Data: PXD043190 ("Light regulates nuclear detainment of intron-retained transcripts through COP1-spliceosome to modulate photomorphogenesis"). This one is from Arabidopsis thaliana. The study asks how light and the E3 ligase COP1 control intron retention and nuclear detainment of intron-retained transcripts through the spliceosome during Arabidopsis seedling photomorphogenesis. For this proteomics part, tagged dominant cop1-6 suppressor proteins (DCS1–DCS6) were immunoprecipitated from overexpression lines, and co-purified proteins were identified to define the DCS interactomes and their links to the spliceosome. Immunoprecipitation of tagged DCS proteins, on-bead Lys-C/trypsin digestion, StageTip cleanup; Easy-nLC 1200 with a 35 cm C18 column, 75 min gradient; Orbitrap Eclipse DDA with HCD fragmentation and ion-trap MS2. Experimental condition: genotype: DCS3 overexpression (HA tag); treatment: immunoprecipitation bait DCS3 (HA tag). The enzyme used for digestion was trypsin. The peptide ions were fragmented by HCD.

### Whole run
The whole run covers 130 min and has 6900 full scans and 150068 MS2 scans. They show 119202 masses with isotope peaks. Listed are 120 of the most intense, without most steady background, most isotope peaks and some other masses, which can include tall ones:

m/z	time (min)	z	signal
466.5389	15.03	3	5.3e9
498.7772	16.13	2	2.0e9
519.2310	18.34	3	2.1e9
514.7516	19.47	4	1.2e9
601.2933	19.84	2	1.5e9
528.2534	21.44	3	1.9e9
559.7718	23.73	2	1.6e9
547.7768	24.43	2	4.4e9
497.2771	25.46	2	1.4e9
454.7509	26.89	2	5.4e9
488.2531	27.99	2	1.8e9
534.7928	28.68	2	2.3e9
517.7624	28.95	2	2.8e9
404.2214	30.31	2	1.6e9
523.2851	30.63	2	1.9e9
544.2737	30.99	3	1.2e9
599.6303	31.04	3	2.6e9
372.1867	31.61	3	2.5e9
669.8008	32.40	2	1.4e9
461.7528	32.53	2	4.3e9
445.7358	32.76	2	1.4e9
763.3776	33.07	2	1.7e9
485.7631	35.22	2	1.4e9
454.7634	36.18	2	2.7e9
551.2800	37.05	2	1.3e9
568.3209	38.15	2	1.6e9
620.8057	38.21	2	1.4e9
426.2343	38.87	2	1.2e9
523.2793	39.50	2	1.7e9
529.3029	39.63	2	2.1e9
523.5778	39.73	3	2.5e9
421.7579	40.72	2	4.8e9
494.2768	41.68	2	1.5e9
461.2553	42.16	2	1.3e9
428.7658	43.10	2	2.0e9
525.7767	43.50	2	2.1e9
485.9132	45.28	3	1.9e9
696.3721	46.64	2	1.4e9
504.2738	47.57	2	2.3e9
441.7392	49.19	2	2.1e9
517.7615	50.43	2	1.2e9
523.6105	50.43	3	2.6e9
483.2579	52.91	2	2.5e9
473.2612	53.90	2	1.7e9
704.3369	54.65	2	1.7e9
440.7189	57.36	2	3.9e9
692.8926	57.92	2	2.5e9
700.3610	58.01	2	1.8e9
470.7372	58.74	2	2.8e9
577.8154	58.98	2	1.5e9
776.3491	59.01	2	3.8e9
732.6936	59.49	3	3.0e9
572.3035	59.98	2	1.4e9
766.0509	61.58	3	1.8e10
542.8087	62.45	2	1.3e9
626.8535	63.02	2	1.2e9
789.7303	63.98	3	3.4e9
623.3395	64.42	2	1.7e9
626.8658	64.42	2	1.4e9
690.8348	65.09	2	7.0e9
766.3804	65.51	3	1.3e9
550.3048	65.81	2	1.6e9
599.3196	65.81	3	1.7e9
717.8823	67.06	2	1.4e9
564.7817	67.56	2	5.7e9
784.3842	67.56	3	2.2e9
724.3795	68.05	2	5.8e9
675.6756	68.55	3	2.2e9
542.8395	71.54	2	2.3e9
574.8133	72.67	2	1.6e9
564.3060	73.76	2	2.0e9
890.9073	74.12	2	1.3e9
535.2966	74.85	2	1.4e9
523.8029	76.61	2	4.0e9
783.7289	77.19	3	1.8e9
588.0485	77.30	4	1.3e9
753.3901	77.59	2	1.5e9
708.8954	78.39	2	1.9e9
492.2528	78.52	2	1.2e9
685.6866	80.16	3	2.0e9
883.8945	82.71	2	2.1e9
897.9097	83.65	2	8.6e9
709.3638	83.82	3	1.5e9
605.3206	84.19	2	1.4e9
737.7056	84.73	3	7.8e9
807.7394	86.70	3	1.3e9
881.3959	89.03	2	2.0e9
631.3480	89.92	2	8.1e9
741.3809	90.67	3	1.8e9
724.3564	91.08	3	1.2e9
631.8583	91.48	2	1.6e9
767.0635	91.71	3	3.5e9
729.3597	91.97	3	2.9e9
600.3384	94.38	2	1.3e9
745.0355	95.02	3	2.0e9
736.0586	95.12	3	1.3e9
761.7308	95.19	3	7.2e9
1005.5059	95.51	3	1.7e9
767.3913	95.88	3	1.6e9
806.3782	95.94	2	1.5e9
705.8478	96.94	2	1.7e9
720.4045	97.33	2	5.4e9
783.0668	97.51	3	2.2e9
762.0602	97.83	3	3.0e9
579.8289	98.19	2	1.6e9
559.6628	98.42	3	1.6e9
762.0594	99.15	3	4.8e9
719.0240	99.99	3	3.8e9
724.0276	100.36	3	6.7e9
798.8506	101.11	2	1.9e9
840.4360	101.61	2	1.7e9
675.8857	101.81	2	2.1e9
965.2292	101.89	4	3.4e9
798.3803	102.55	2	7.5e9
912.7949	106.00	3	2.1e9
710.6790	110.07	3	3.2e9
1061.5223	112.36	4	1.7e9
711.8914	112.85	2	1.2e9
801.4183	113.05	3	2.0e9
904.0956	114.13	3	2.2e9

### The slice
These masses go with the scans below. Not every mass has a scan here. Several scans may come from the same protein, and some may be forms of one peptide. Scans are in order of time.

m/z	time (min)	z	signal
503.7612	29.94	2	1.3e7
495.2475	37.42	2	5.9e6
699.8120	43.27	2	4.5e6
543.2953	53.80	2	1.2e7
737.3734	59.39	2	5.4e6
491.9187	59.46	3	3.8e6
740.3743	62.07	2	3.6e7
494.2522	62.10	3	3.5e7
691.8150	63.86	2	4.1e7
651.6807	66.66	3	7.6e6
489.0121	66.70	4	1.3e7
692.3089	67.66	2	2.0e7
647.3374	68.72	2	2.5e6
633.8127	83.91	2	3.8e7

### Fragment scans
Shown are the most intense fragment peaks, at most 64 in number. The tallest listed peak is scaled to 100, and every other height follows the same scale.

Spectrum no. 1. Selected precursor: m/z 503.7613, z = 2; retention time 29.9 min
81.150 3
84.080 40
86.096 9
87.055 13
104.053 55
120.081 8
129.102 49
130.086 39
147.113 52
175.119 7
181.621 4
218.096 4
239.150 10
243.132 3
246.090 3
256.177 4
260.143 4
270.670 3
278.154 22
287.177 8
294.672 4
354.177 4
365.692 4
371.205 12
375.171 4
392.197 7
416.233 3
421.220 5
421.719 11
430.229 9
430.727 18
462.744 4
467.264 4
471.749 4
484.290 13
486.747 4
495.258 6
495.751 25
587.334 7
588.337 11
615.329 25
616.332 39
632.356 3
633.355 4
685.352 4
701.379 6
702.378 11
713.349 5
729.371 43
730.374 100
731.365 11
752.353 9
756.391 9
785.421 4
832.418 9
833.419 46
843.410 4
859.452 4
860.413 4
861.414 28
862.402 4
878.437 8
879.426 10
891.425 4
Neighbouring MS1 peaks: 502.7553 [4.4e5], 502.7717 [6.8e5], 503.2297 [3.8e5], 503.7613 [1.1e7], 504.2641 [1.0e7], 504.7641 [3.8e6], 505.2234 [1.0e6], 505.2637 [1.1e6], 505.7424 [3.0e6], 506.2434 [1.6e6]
Interpretation: VRDLMNMK
Match confidence: near certain
Next best: none in contention
From: Uridine/cytidine kinase UKL1, chloroplastic (UKL2, Q9LK34) (or a close relative)
Annotated peaks: 104.053 imm M, 147.113 y1+, 129.102 y1-H2O+, 729.371 b6+, 84.080 imm K-NH3, 130.086 y1-NH3+, 615.329 b5+, 278.154 y2+, 484.290 b4+, 87.055 imm N, 371.205 b3+, 239.150 b2-NH3+, 832.418 a7+, 86.096 imm L/I, 392.197 y3+, 587.334 a5+, 701.379 a6+, 860.413 b7+, 375.171 y3-NH3+, 256.177 b2+, 354.177 b3-NH3+, 260.143 y2-H2O+, 467.264 b4-NH3+

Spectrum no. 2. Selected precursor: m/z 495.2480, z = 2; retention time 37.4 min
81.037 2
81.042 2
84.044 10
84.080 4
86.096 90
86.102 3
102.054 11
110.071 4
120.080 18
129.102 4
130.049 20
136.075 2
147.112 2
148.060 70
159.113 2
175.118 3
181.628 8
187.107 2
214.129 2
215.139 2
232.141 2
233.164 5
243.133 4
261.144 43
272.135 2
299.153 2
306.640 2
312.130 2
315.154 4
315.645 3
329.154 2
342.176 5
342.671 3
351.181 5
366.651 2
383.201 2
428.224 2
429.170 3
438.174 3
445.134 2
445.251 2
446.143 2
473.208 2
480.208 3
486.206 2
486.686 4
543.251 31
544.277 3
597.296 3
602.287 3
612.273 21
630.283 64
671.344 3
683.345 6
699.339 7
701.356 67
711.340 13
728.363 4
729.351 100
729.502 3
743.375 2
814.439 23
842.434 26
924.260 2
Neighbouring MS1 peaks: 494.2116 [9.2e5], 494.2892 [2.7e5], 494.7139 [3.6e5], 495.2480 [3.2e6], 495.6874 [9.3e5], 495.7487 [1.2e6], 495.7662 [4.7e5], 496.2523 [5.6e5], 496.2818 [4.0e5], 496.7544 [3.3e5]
Interpretation: GRDVDSVLE
Match confidence: near certain
Next best: none in contention
From: Uridine/cytidine kinase UKL1, chloroplastic (UKL2, Q9LK34)
Annotated peaks: 729.351 b7+, 86.096 imm L/I, 148.060 y1+, 701.356 a7+, 630.283 b6+, 261.144 y2+, 543.251 b5+, 842.434 b8+, 814.439 a8+, 612.273 b6-H2O+, 130.049 y1-H2O+, 711.340 b7-H2O+, 102.054 imm E, 84.044 imm E-H2O, 243.133 y2-H2O+, 315.645 b6++, 602.287 a6+, 159.113 int SV-CO, 428.224 b4+, 329.154 b3+, 312.130 b3-NH3+, 306.640 b6-H2O++, 214.129 b2+, 187.107 int SV, 272.135 int RD

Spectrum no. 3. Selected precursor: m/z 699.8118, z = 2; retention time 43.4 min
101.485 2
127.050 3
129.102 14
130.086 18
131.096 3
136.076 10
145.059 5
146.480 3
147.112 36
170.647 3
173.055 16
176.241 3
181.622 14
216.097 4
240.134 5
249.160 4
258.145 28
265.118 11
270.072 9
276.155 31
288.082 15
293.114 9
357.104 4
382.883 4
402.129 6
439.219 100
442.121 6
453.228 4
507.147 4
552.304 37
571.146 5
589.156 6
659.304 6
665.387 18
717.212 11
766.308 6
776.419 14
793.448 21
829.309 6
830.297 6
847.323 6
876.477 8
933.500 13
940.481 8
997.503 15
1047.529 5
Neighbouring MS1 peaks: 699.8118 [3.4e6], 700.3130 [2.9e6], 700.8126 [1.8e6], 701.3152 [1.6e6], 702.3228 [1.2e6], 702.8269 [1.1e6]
Interpretation: DGDNGM(ox)QLIYEK
Match confidence: near certain
Next best: none in contention
From: Uridine/cytidine kinase UKL1, chloroplastic (UKL2, Q9LK34)
Annotated peaks: 439.219 y3+, 552.304 y4+, 147.112 y1+, 276.155 y2+, 258.145 y2-H2O+, 793.448 y6+, 130.086 y1-NH3+, 665.387 y5+, 173.055 b2+, 997.503 y8+, 288.082 b3+, 129.102 y1-H2O+, 776.419 y6-NH3+, 933.500 y8-CH4SO+, 265.118 int YE-CO, 717.212 b7-NH3+, 136.076 imm Y, 270.072 b3-H2O+, 293.114 int YE, 876.477 y7-CH4SO+, 940.481 y7+, 830.297 b8-NH3+, 402.129 b4+, 442.121 b5-NH3+, 847.323 b8+, 589.156 b6-NH3+, 829.309 b8-H2O+, 145.059 a2+

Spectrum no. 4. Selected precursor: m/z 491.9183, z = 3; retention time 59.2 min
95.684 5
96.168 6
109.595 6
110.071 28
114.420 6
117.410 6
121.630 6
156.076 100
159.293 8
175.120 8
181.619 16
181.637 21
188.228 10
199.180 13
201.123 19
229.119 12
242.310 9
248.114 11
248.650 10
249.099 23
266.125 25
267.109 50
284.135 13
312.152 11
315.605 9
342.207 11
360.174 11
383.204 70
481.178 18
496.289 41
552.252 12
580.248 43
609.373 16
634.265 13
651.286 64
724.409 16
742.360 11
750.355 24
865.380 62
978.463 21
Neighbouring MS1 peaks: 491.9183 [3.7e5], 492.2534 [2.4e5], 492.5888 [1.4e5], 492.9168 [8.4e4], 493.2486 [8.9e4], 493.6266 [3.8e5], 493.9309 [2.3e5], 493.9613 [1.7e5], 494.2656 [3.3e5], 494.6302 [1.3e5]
Interpretation: GGDNHVAVDLIVQH
Match confidence: near certain
Next best: none in contention
From: Uridine/cytidine kinase UKL1, chloroplastic (UKL2, Q9LK34)
Annotated peaks: 156.076 y1+, 383.204 y3+, 651.286 b7+, 865.380 b9+, 267.109 y2-NH3+, 580.248 b6+, 496.289 y4+, 110.071 imm H, 266.125 y2-H2O+, 750.355 b8+, 978.463 b10+, 201.123 int DL-CO, 481.178 b5+, 609.373 y5+, 284.135 y2+, 552.252 a6+, 229.119 int DL, 248.650 y4++

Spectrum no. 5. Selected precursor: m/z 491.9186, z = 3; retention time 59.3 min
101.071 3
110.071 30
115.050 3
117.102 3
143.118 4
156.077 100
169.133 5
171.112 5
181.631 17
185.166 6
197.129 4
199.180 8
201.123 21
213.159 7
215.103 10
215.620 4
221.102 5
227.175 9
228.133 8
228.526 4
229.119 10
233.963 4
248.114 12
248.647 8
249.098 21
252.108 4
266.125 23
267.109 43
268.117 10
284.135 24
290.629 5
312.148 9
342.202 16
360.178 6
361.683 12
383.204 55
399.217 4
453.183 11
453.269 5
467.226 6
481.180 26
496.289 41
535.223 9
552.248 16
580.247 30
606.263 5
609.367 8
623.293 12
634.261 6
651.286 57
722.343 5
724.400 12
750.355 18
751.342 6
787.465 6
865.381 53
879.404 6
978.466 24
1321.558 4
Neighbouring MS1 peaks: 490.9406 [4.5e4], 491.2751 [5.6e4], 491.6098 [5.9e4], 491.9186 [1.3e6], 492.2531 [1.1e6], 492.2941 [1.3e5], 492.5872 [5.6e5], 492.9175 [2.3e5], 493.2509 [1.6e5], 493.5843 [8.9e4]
The same precursor as scan 4 and at about the same time. Recurring here: that scan's b9+, b10+, y1+, y2+, y3+, y4+, y4++ and y5+.
Interpretation: GGDNHVAVDLIVQH
Match confidence: near certain
Next best: none in contention
From: Uridine/cytidine kinase UKL1, chloroplastic (UKL2, Q9LK34)
Annotated peaks: 156.077 y1+, 651.286 b7+, 383.204 y3+, 865.381 b9+, 267.109 y2-NH3+, 496.289 y4+, 110.071 imm H, 580.247 b6+, 481.180 b5+, 978.466 b10+, 284.135 y2+, 266.125 y2-H2O+, 201.123 int DL-CO, 750.355 b8+, 342.202 int DLI, 623.293 a7+, 724.400 y6+, 453.183 a5+, 229.119 int DL, 215.103 int VD, 227.175 int LI, 199.180 int LI-CO, 228.133 int VQ, 609.367 y5+, 248.647 y4++, 213.159 int IV, 634.261 b7-NH3+, 185.166 int IV-CO, 171.112 int VA, 290.629 b6++, 252.108 int NH, 143.118 int VA-CO, 101.071 imm Q, 115.050 b2+

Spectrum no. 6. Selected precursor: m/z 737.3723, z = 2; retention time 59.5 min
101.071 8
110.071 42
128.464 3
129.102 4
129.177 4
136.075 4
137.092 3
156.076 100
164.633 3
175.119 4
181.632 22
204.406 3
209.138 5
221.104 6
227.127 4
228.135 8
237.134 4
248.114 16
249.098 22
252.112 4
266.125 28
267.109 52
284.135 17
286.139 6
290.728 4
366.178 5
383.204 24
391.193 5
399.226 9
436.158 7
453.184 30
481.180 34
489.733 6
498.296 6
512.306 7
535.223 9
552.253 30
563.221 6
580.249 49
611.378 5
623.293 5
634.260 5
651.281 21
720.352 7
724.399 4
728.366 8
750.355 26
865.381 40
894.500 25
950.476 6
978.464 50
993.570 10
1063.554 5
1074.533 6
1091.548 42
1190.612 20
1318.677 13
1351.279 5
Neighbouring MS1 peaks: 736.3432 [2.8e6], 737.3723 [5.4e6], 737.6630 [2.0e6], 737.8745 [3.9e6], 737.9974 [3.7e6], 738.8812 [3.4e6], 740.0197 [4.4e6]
Same neutral mass as scan 4, at another charge and at about the same time. The peaks in common include scan 4's b6+, b7+, b8+, b9+, b10+, y1+, y2+ and y3+.
Interpretation: GGDNHVAVDLIVQH
Match confidence: near certain
Next best: none in contention
From: Uridine/cytidine kinase UKL1, chloroplastic (UKL2, Q9LK34)
Annotated peaks: 156.076 y1+, 267.109 y2-NH3+, 978.464 b10+, 580.249 b6+, 110.071 imm H, 1091.548 b11+, 865.381 b9+, 481.180 b5+, 453.184 a5+, 552.253 a6+, 266.125 y2-H2O+, 750.355 b8+, 894.500 y8+, 383.204 y3+, 651.281 b7+, 1190.612 b12+, 284.135 y2+, 1318.677 b13+, 993.570 y9+, 399.226 int AVDL, 728.366 precursor-H2O++, 101.071 imm Q, 228.135 int VQ, 563.221 b6-NH3+, 1074.533 b11-NH3+, 286.139 int AVD, 489.733 b10++, 634.260 b7-NH3+, 366.178 y3-NH3+, 1063.554 a11+, 209.138 int HV-CO, 623.293 a7+, 237.134 int HV, 724.399 y6+

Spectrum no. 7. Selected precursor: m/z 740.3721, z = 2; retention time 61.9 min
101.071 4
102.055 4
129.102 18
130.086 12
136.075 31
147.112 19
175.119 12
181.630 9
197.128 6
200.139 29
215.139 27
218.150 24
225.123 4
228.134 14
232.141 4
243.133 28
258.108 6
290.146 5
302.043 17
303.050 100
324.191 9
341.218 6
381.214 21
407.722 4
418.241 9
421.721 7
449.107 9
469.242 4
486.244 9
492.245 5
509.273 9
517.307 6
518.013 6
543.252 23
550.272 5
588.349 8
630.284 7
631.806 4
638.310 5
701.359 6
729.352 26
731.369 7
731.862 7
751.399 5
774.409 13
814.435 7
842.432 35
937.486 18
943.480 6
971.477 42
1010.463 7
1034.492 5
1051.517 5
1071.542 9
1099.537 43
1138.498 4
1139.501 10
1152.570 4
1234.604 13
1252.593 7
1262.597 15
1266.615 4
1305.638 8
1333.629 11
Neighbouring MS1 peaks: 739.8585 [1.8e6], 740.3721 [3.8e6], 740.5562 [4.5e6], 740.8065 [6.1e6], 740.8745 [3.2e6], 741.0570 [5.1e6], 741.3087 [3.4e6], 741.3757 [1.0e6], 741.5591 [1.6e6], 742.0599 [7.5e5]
Against scan 2, the neutral mass is about 490.25 Da heavier. Recurring here: scan 2's b5+, b6+, b7+ and b8+. Shifted by that mass: scan 2's y1+ to 638.310 (y5+ here), y2+ to 751.399 (y6+ here).
Interpretation: GRDVDSVLEQYAK
Match confidence: near certain
Next best: none in contention
From: Uridine/cytidine kinase UKL1, chloroplastic (UKL2, Q9LK34)
Annotated peaks: 1099.537 b10+, 971.477 b9+, 842.432 b8+, 136.075 imm Y, 200.139 y2-H2O+, 243.133 int LE, 215.139 int LE-CO, 729.352 b7+, 218.150 y2+, 543.252 b5+, 381.214 y3+, 147.112 y1+, 129.102 y1-H2O+, 937.486 y8+, 1262.597 b11+, 1234.604 a11+, 130.086 y1-NH3+, 1333.629 b12+, 486.244 b9++, 1071.542 a10+, 509.273 y4+, 1305.638 a12+, 814.435 a8+, 731.862 precursor-NH3++, 421.721 b8++, 731.369 precursor-H2O++, 630.284 b6+, 943.480 a9+, 258.108 int EQ, 701.359 a7+, 492.245 y4-NH3+, 550.272 b10++, 638.310 y5+, 751.399 y6+, 101.071 imm Q, 102.055 imm E, 1266.615 y11+, 225.123 int LE-H2O, 631.806 b11++

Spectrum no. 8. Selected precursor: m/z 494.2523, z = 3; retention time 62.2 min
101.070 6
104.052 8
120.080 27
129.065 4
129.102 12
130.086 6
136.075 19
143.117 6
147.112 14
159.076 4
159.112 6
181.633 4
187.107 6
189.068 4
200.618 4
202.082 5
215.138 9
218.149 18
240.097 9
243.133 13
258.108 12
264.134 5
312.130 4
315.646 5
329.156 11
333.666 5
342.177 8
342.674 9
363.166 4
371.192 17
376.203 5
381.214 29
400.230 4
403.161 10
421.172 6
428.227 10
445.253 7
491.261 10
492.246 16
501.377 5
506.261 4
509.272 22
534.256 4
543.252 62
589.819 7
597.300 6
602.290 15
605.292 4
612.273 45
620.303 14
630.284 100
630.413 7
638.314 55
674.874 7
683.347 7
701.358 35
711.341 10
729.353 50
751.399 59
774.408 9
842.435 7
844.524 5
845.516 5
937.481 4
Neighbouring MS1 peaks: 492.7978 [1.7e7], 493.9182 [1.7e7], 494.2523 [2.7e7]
Interpretation: GRDVDSVLEQYAK via the M+1 peak
Match confidence: near certain
Next best: none in contention
From: Uridine/cytidine kinase UKL1, chloroplastic (UKL2, Q9LK34)
Annotated peaks: 630.284 b6+, 543.252 b5+, 751.399 y6+, 638.314 y5+, 729.353 b7+, 612.273 b6-H2O+, 701.358 a7+, 381.214 y3+, 509.272 y4+, 136.075 imm Y, 218.149 y2+, 371.192 int LEQ, 492.246 y4-NH3+, 602.290 a6+, 620.303 y5-H2O+, 147.112 y1+, 243.133 int LE, 258.108 int EQ, 129.102 y1-H2O+, 329.156 b3+, 711.341 b7-H2O+, 491.261 y4-H2O+, 403.161 int EQY-H2O, 428.227 b4+, 215.138 int LE-CO, 240.097 int EQ-H2O, 842.435 b8+, 159.112 int SV-CO, 421.172 int EQY, 130.086 y1-NH3+, 187.107 int SV, 101.070 imm Q, 376.203 y6++, 315.646 b6++, 400.230 a4+, 363.166 int QYA, 534.256 int LEQY, 312.130 b3-NH3+

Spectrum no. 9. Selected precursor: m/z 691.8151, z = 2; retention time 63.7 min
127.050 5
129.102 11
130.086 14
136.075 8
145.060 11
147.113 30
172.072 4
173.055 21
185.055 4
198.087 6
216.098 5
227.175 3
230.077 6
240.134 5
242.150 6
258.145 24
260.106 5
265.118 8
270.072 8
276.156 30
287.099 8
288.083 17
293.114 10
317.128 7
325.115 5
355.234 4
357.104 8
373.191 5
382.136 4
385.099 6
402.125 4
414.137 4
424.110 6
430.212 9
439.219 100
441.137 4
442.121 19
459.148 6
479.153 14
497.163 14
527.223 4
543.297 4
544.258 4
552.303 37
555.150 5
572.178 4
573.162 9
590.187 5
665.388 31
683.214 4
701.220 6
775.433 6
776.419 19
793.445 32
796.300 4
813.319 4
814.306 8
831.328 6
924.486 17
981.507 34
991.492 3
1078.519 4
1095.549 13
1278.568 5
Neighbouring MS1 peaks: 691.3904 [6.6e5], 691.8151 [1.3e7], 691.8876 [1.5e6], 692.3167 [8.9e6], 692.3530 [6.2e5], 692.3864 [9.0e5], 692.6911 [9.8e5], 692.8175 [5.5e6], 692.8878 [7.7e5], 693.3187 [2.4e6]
Against scan 3, the neutral mass is about 15.99 Da lighter. Recurring here: scan 3's b3+, b4+, y1+, y2+, y3+, y4+, y5+ and y6+. Shifted by that mass: that scan's b8+ to 831.328, y7+ to 924.486, y8+ to 981.507.
Interpretation: DGDNGMQLIYEK
Match confidence: near certain
Next best: none in contention
From: Uridine/cytidine kinase UKL1, chloroplastic (UKL2, Q9LK34)
Annotated peaks: 439.219 y3+, 552.303 y4+, 981.507 y8+, 793.445 y6+, 665.388 y5+, 276.156 y2+, 147.113 y1+, 258.145 y2-H2O+, 173.055 b2+, 776.419 y6-NH3+, 442.121 b5-NH3+, 288.083 b3+, 924.486 y7+, 130.086 y1-NH3+, 1095.549 y9+, 129.102 y1-H2O+, 145.060 a2+, 293.114 int YE, 430.212 int GMQL, 573.162 b6-NH3+, 270.072 b3-H2O+, 136.075 imm Y, 287.099 int GDN, 265.118 int YE-CO, 814.306 b8-NH3+, 317.128 int GMQ, 701.220 b7-NH3+, 459.148 b5+, 775.433 y6-H2O+, 230.077 int DN, 831.328 b8+, 385.099 b4-NH3+, 242.150 int QL, 260.106 int MQ, 590.187 b6+, 373.191 int MQL, 355.234 int QLI, 441.137 b5-H2O+, 1078.519 y9-NH3+, 402.125 b4+, 813.319 b8-H2O+, 172.072 int NG, 572.178 b6-H2O+, 227.175 int LI

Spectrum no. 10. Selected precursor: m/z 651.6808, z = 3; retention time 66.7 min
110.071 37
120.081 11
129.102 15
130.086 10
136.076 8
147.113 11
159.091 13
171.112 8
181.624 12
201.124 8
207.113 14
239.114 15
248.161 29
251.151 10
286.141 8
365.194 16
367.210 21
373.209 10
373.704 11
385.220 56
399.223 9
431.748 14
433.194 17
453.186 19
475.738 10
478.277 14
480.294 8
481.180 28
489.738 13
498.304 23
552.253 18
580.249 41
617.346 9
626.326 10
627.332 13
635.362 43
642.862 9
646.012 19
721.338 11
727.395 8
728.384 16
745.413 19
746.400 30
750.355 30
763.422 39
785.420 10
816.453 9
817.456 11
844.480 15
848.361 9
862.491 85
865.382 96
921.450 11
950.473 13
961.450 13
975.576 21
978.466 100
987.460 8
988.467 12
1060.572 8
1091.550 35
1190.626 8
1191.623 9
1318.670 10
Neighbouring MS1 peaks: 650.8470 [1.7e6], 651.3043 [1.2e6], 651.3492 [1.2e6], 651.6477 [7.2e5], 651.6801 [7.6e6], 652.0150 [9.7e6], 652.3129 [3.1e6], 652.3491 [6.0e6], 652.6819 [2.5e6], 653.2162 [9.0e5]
Against scan 5, this peptide measures about 479.29 Da heavier. Shared peaks include scan 5's b5+, b6+, b8+, b9+ and b10+. Moved by the same mass: that scan's y1+ to 635.362 (y5+ here), y2+ to 763.422 (y6+ here), y3+ to 862.491 (y7+ here), y4+ to 975.576 (y8+ here).
Interpretation: GGDNHVAVDLIVQHIHTK
Match confidence: near certain
Next best: none in contention
From: Uridine/cytidine kinase UKL1, chloroplastic (UKL2, Q9LK34)
Annotated peaks: 978.466 b10+, 865.382 b9+, 862.491 y7+, 385.220 y3+, 635.362 y5+, 580.249 b6+, 763.422 y6+, 110.071 imm H, 1091.550 b11+, 750.355 b8+, 746.400 y6-NH3+, 248.161 y2+, 481.180 b5+, 498.304 y4+, 975.576 y8+, 367.210 y3-H2O+, 745.413 y6-H2O+, 453.186 a5+, 646.012 precursor-NH3+++, 552.253 a6+, 433.194 b9++, 365.194 int VQH, 844.480 y7-H2O+, 239.114 int HT, 129.102 y1-H2O+, 431.748 y7++, 478.277 int IVQH, 489.738 b10++, 950.473 a10+, 373.704 y6-NH3++, 147.113 y1+, 251.151 int HI, 373.209 y6-H2O++, 130.086 y1-NH3+, 1318.670 b13+, 1191.623 b12+ iso1, 399.223 int AVDL, 848.361 b9-NH3+, 171.112 int VA, 286.141 int AVD, 1190.626 b12+, 480.294 y4-H2O+

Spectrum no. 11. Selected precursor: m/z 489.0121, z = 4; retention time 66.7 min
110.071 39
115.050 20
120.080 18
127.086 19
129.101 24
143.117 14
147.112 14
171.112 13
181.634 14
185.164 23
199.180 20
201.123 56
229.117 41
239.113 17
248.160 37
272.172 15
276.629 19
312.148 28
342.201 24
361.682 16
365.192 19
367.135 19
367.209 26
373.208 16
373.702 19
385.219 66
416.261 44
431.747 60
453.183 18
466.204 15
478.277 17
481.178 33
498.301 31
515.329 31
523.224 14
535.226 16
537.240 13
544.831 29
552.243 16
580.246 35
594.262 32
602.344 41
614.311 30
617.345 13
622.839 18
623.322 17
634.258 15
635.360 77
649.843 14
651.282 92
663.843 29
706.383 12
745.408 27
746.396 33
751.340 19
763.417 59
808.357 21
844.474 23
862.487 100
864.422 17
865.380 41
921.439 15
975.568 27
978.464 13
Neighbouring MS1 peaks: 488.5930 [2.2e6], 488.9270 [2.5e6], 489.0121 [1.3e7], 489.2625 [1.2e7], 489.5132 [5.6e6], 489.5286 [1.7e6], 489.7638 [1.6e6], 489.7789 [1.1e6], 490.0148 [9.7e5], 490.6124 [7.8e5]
Same neutral mass as scan 10, in a different charge state and at about the same time. Shared peaks include scan 10's y2+, y3+, y4+, y5+, y6+, y7+, y7++ and y8+.
Interpretation: GGDNHVAVDLIVQHIHTK
Match confidence: near certain
Next best: none in contention
From: Uridine/cytidine kinase UKL1, chloroplastic (UKL2, Q9LK34)
Annotated peaks: 862.487 y7+, 651.282 b7+, 635.360 y5+, 385.219 y3+, 431.747 y7++, 763.417 y6+, 201.123 int DL-CO, 602.344 y10++, 229.117 int DL, 865.380 b9+, 110.071 imm H, 248.160 y2+, 580.246 b6+, 481.178 b5+, 746.396 y6-NH3+, 498.301 y4+, 544.831 y9++, 745.408 y6-H2O+, 975.568 y8+, 367.209 y3-H2O+, 342.201 int DLI, 129.101 y1-H2O+, 844.474 y7-H2O+, 115.050 b2+, 373.702 y6-NH3++, 365.192 int VQH, 367.135 int DNH, 453.183 a5+, 478.277 int IVQH, 239.113 int HT, 373.208 y6-H2O++, 466.204 int DNHV, 634.258 b7-NH3+, 147.112 y1+, 143.117 int VA-CO, 978.464 b10+, 617.345 y5-H2O+, 171.112 int VA

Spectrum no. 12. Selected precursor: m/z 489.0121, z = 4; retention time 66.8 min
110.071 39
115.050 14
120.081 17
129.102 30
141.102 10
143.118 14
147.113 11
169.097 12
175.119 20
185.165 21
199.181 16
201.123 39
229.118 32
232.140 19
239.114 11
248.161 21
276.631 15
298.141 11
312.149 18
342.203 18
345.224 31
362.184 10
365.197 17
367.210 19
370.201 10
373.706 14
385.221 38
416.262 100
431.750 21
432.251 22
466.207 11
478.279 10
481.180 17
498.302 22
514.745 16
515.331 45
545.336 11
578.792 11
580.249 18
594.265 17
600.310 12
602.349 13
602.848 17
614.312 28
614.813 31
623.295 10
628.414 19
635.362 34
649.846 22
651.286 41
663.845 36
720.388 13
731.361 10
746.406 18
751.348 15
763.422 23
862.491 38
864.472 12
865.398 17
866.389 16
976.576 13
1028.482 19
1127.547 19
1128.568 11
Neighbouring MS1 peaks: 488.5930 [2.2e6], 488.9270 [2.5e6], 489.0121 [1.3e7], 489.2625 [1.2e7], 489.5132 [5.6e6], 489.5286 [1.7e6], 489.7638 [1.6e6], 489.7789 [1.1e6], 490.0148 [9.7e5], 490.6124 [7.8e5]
Same precursor as scan 11 and at about the same time. The peaks in common include that scan's y2+, y3+, y4+, y5+, y6+, y7+, y7++ and y10++.
Interpretation: GGDNHVAVDLIVQHIHTK
Match confidence: near certain
Next best: none in contention
From: Uridine/cytidine kinase UKL1, chloroplastic (UKL2, Q9LK34)
Annotated peaks: 651.286 b7+, 110.071 imm H, 385.221 y3+, 862.491 y7+, 635.362 y5+, 129.102 y1-H2O+, 763.422 y6+, 432.251 y7++ iso1, 498.302 y4+, 431.750 y7++, 248.161 y2+, 367.210 y3-H2O+, 342.203 int DLI, 580.249 b6+, 365.197 int VQH, 602.848 y10++ iso1, 481.180 b5+, 373.706 y6-NH3++, 115.050 b2+, 602.349 y10++, 466.207 int DNHV, 147.113 y1+, 623.295 a7+, 478.279 int IVQH

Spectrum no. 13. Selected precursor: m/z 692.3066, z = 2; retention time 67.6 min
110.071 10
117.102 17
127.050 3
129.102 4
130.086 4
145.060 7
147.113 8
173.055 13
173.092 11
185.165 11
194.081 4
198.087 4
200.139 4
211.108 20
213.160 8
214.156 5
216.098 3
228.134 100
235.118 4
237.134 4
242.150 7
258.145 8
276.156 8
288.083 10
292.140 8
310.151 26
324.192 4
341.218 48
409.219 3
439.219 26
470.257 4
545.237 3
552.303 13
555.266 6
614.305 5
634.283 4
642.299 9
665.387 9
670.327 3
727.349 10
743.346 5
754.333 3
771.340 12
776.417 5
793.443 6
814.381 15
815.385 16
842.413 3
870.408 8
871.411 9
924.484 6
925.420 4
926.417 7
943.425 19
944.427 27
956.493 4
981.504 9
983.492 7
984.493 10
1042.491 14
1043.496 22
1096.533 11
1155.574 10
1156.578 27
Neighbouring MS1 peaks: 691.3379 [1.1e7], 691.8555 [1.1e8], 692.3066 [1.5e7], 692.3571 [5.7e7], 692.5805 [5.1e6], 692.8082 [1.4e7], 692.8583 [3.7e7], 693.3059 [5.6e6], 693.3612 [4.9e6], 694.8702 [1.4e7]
Relative to scan 9, the neutral mass is about 0.98 Da heavier. Shared peaks include that scan's y1+, y2+, y3+, y4+, y5+, y6+, y7+ and y8+. Moved by the same mass: scan 9's y9+ to 1096.533.
Interpretation: DGDN(deam)GMQLIYEK
Match confidence: near certain
Next best: none in contention
From: Uridine/cytidine kinase UKL1, chloroplastic (UKL2, Q9LK34)
Annotated peaks: 439.219 y3+, 173.055 b2+, 552.303 y4+, 1096.533 y9+, 288.083 b3+, 665.387 y5+, 981.504 y8+, 147.113 y1+, 258.145 y2-H2O+, 276.156 y2+, 145.060 a2+, 793.443 y6+, 924.484 y7+, 776.417 y6-NH3+, 130.086 y1-NH3+, 129.102 y1-H2O+

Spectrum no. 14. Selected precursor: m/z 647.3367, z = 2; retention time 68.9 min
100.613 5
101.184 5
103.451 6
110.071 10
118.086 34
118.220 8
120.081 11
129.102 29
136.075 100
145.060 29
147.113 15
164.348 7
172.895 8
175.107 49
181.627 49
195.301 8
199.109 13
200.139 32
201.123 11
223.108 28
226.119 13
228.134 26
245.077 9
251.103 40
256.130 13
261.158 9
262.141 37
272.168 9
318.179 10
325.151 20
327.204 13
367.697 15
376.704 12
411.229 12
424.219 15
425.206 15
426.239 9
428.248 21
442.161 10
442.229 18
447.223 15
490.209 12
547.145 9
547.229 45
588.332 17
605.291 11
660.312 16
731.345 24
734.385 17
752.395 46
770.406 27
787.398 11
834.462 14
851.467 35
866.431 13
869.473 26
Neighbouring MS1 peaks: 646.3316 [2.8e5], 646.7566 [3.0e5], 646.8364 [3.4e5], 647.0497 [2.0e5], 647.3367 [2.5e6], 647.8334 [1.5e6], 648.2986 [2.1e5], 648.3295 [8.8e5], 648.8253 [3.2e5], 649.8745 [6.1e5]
Interpretation: QVVTPTGSVYSGV
Match confidence: near certain
Next best: none in contention
From: Uridine/cytidine kinase UKL1, chloroplastic (UKL2, Q9LK34) (or a close relative)
Annotated peaks: 136.075 imm Y, 175.107 y2+, 752.395 b8-H2O+, 251.103 int YS, 262.141 y3+, 851.467 b9-H2O+, 118.086 y1+, 200.139 a2+, 145.060 int GS, 223.108 int YS-CO, 770.406 b8+, 869.473 b9+, 228.134 b2+, 428.248 b4+, 442.229 int PTGSV, 425.206 y4+, 866.431 y9+, 199.109 int TP, 256.130 int PTG, 327.204 b3+, 411.229 b4-NH3+, 605.291 int PTGSVY, 201.123 int VT

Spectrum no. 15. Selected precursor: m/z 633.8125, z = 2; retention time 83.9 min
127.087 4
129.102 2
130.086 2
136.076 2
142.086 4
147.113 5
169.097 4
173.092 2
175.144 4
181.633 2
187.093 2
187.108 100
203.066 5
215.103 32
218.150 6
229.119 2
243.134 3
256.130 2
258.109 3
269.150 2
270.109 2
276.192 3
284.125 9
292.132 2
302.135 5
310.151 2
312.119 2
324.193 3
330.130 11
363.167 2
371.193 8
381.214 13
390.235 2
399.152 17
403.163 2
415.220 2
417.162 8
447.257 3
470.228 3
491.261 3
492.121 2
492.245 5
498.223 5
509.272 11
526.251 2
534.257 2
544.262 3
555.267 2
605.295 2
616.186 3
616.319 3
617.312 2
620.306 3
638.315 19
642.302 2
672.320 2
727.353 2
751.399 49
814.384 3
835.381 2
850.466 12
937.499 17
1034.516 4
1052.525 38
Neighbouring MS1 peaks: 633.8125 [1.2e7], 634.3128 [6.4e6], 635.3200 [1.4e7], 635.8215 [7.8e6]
Against scan 7, the neutral mass is about 213.12 Da lighter. Shared peaks include scan 7's y1+, y2+, y3+, y4+, y5+, y6+ and y8+. Shifted by that mass: scan 7's b5+ to 330.130 (b3+ here), b6+ to 417.162 (b4+ here).
Interpretation: DVDSVLEQYAK
Match confidence: near certain
Next best: none in contention
From: Uridine/cytidine kinase UKL1, chloroplastic (UKL2, Q9LK34)
Annotated peaks: 187.108 a2+, 751.399 y6+, 1052.525 y9+, 215.103 b2+, 638.315 y5+, 399.152 b4-H2O+, 937.499 y8+, 381.214 y3+, 850.466 y7+, 509.272 y4+, 330.130 b3+, 417.162 b4+, 371.193 int LEQ, 218.150 y2+, 492.245 y4-NH3+, 302.135 a3+, 147.113 y1+, 203.066 int DS, 498.223 b5-H2O+, 1034.516 y9-H2O+, 620.306 y5-H2O+, 491.261 y4-H2O+, 243.134 int LE, 258.109 int EQ, 312.119 b3-H2O+, 129.102 y1-H2O+, 130.086 y1-NH3+, 534.257 int LEQY, 363.167 int QYA, 415.220 int DSVL, 136.076 imm Y

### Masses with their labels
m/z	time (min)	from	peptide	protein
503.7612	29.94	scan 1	VRDLMNMK	UKL2 (or a close relative)
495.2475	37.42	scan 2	GRDVDSVLE	UKL2
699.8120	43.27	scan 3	DGDNGM(ox)QLIYEK	UKL2
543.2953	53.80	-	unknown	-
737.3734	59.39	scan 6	GGDNHVAVDLIVQH	UKL2
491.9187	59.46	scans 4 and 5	GGDNHVAVDLIVQH	UKL2
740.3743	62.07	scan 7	GRDVDSVLEQYAK	UKL2
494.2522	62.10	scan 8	GRDVDSVLEQYAK via the M+1 peak	UKL2
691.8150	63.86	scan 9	DGDNGMQLIYEK	UKL2
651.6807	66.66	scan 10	GGDNHVAVDLIVQHIHTK	UKL2
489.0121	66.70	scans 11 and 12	GGDNHVAVDLIVQHIHTK	UKL2
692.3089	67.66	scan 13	DGDN(deam)GMQLIYEK	UKL2
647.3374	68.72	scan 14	QVVTPTGSVYSGV	UKL2 (or a close relative)
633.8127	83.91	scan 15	DVDSVLEQYAK	UKL2

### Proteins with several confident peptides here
- Scans 1, 2, 3, 4, 5, 6, 7, 8, 9, 10, 11, 12, 13, 14 and 15: 8 peptides of Uridine/cytidine kinase UKL1, chloroplastic (UKL2, Q9LK34). These scans cover residues 179-186, 209-221, 245-262, 326-338 and 377-388 of its 483 residues. 2 of the peptides could also come from a close relative.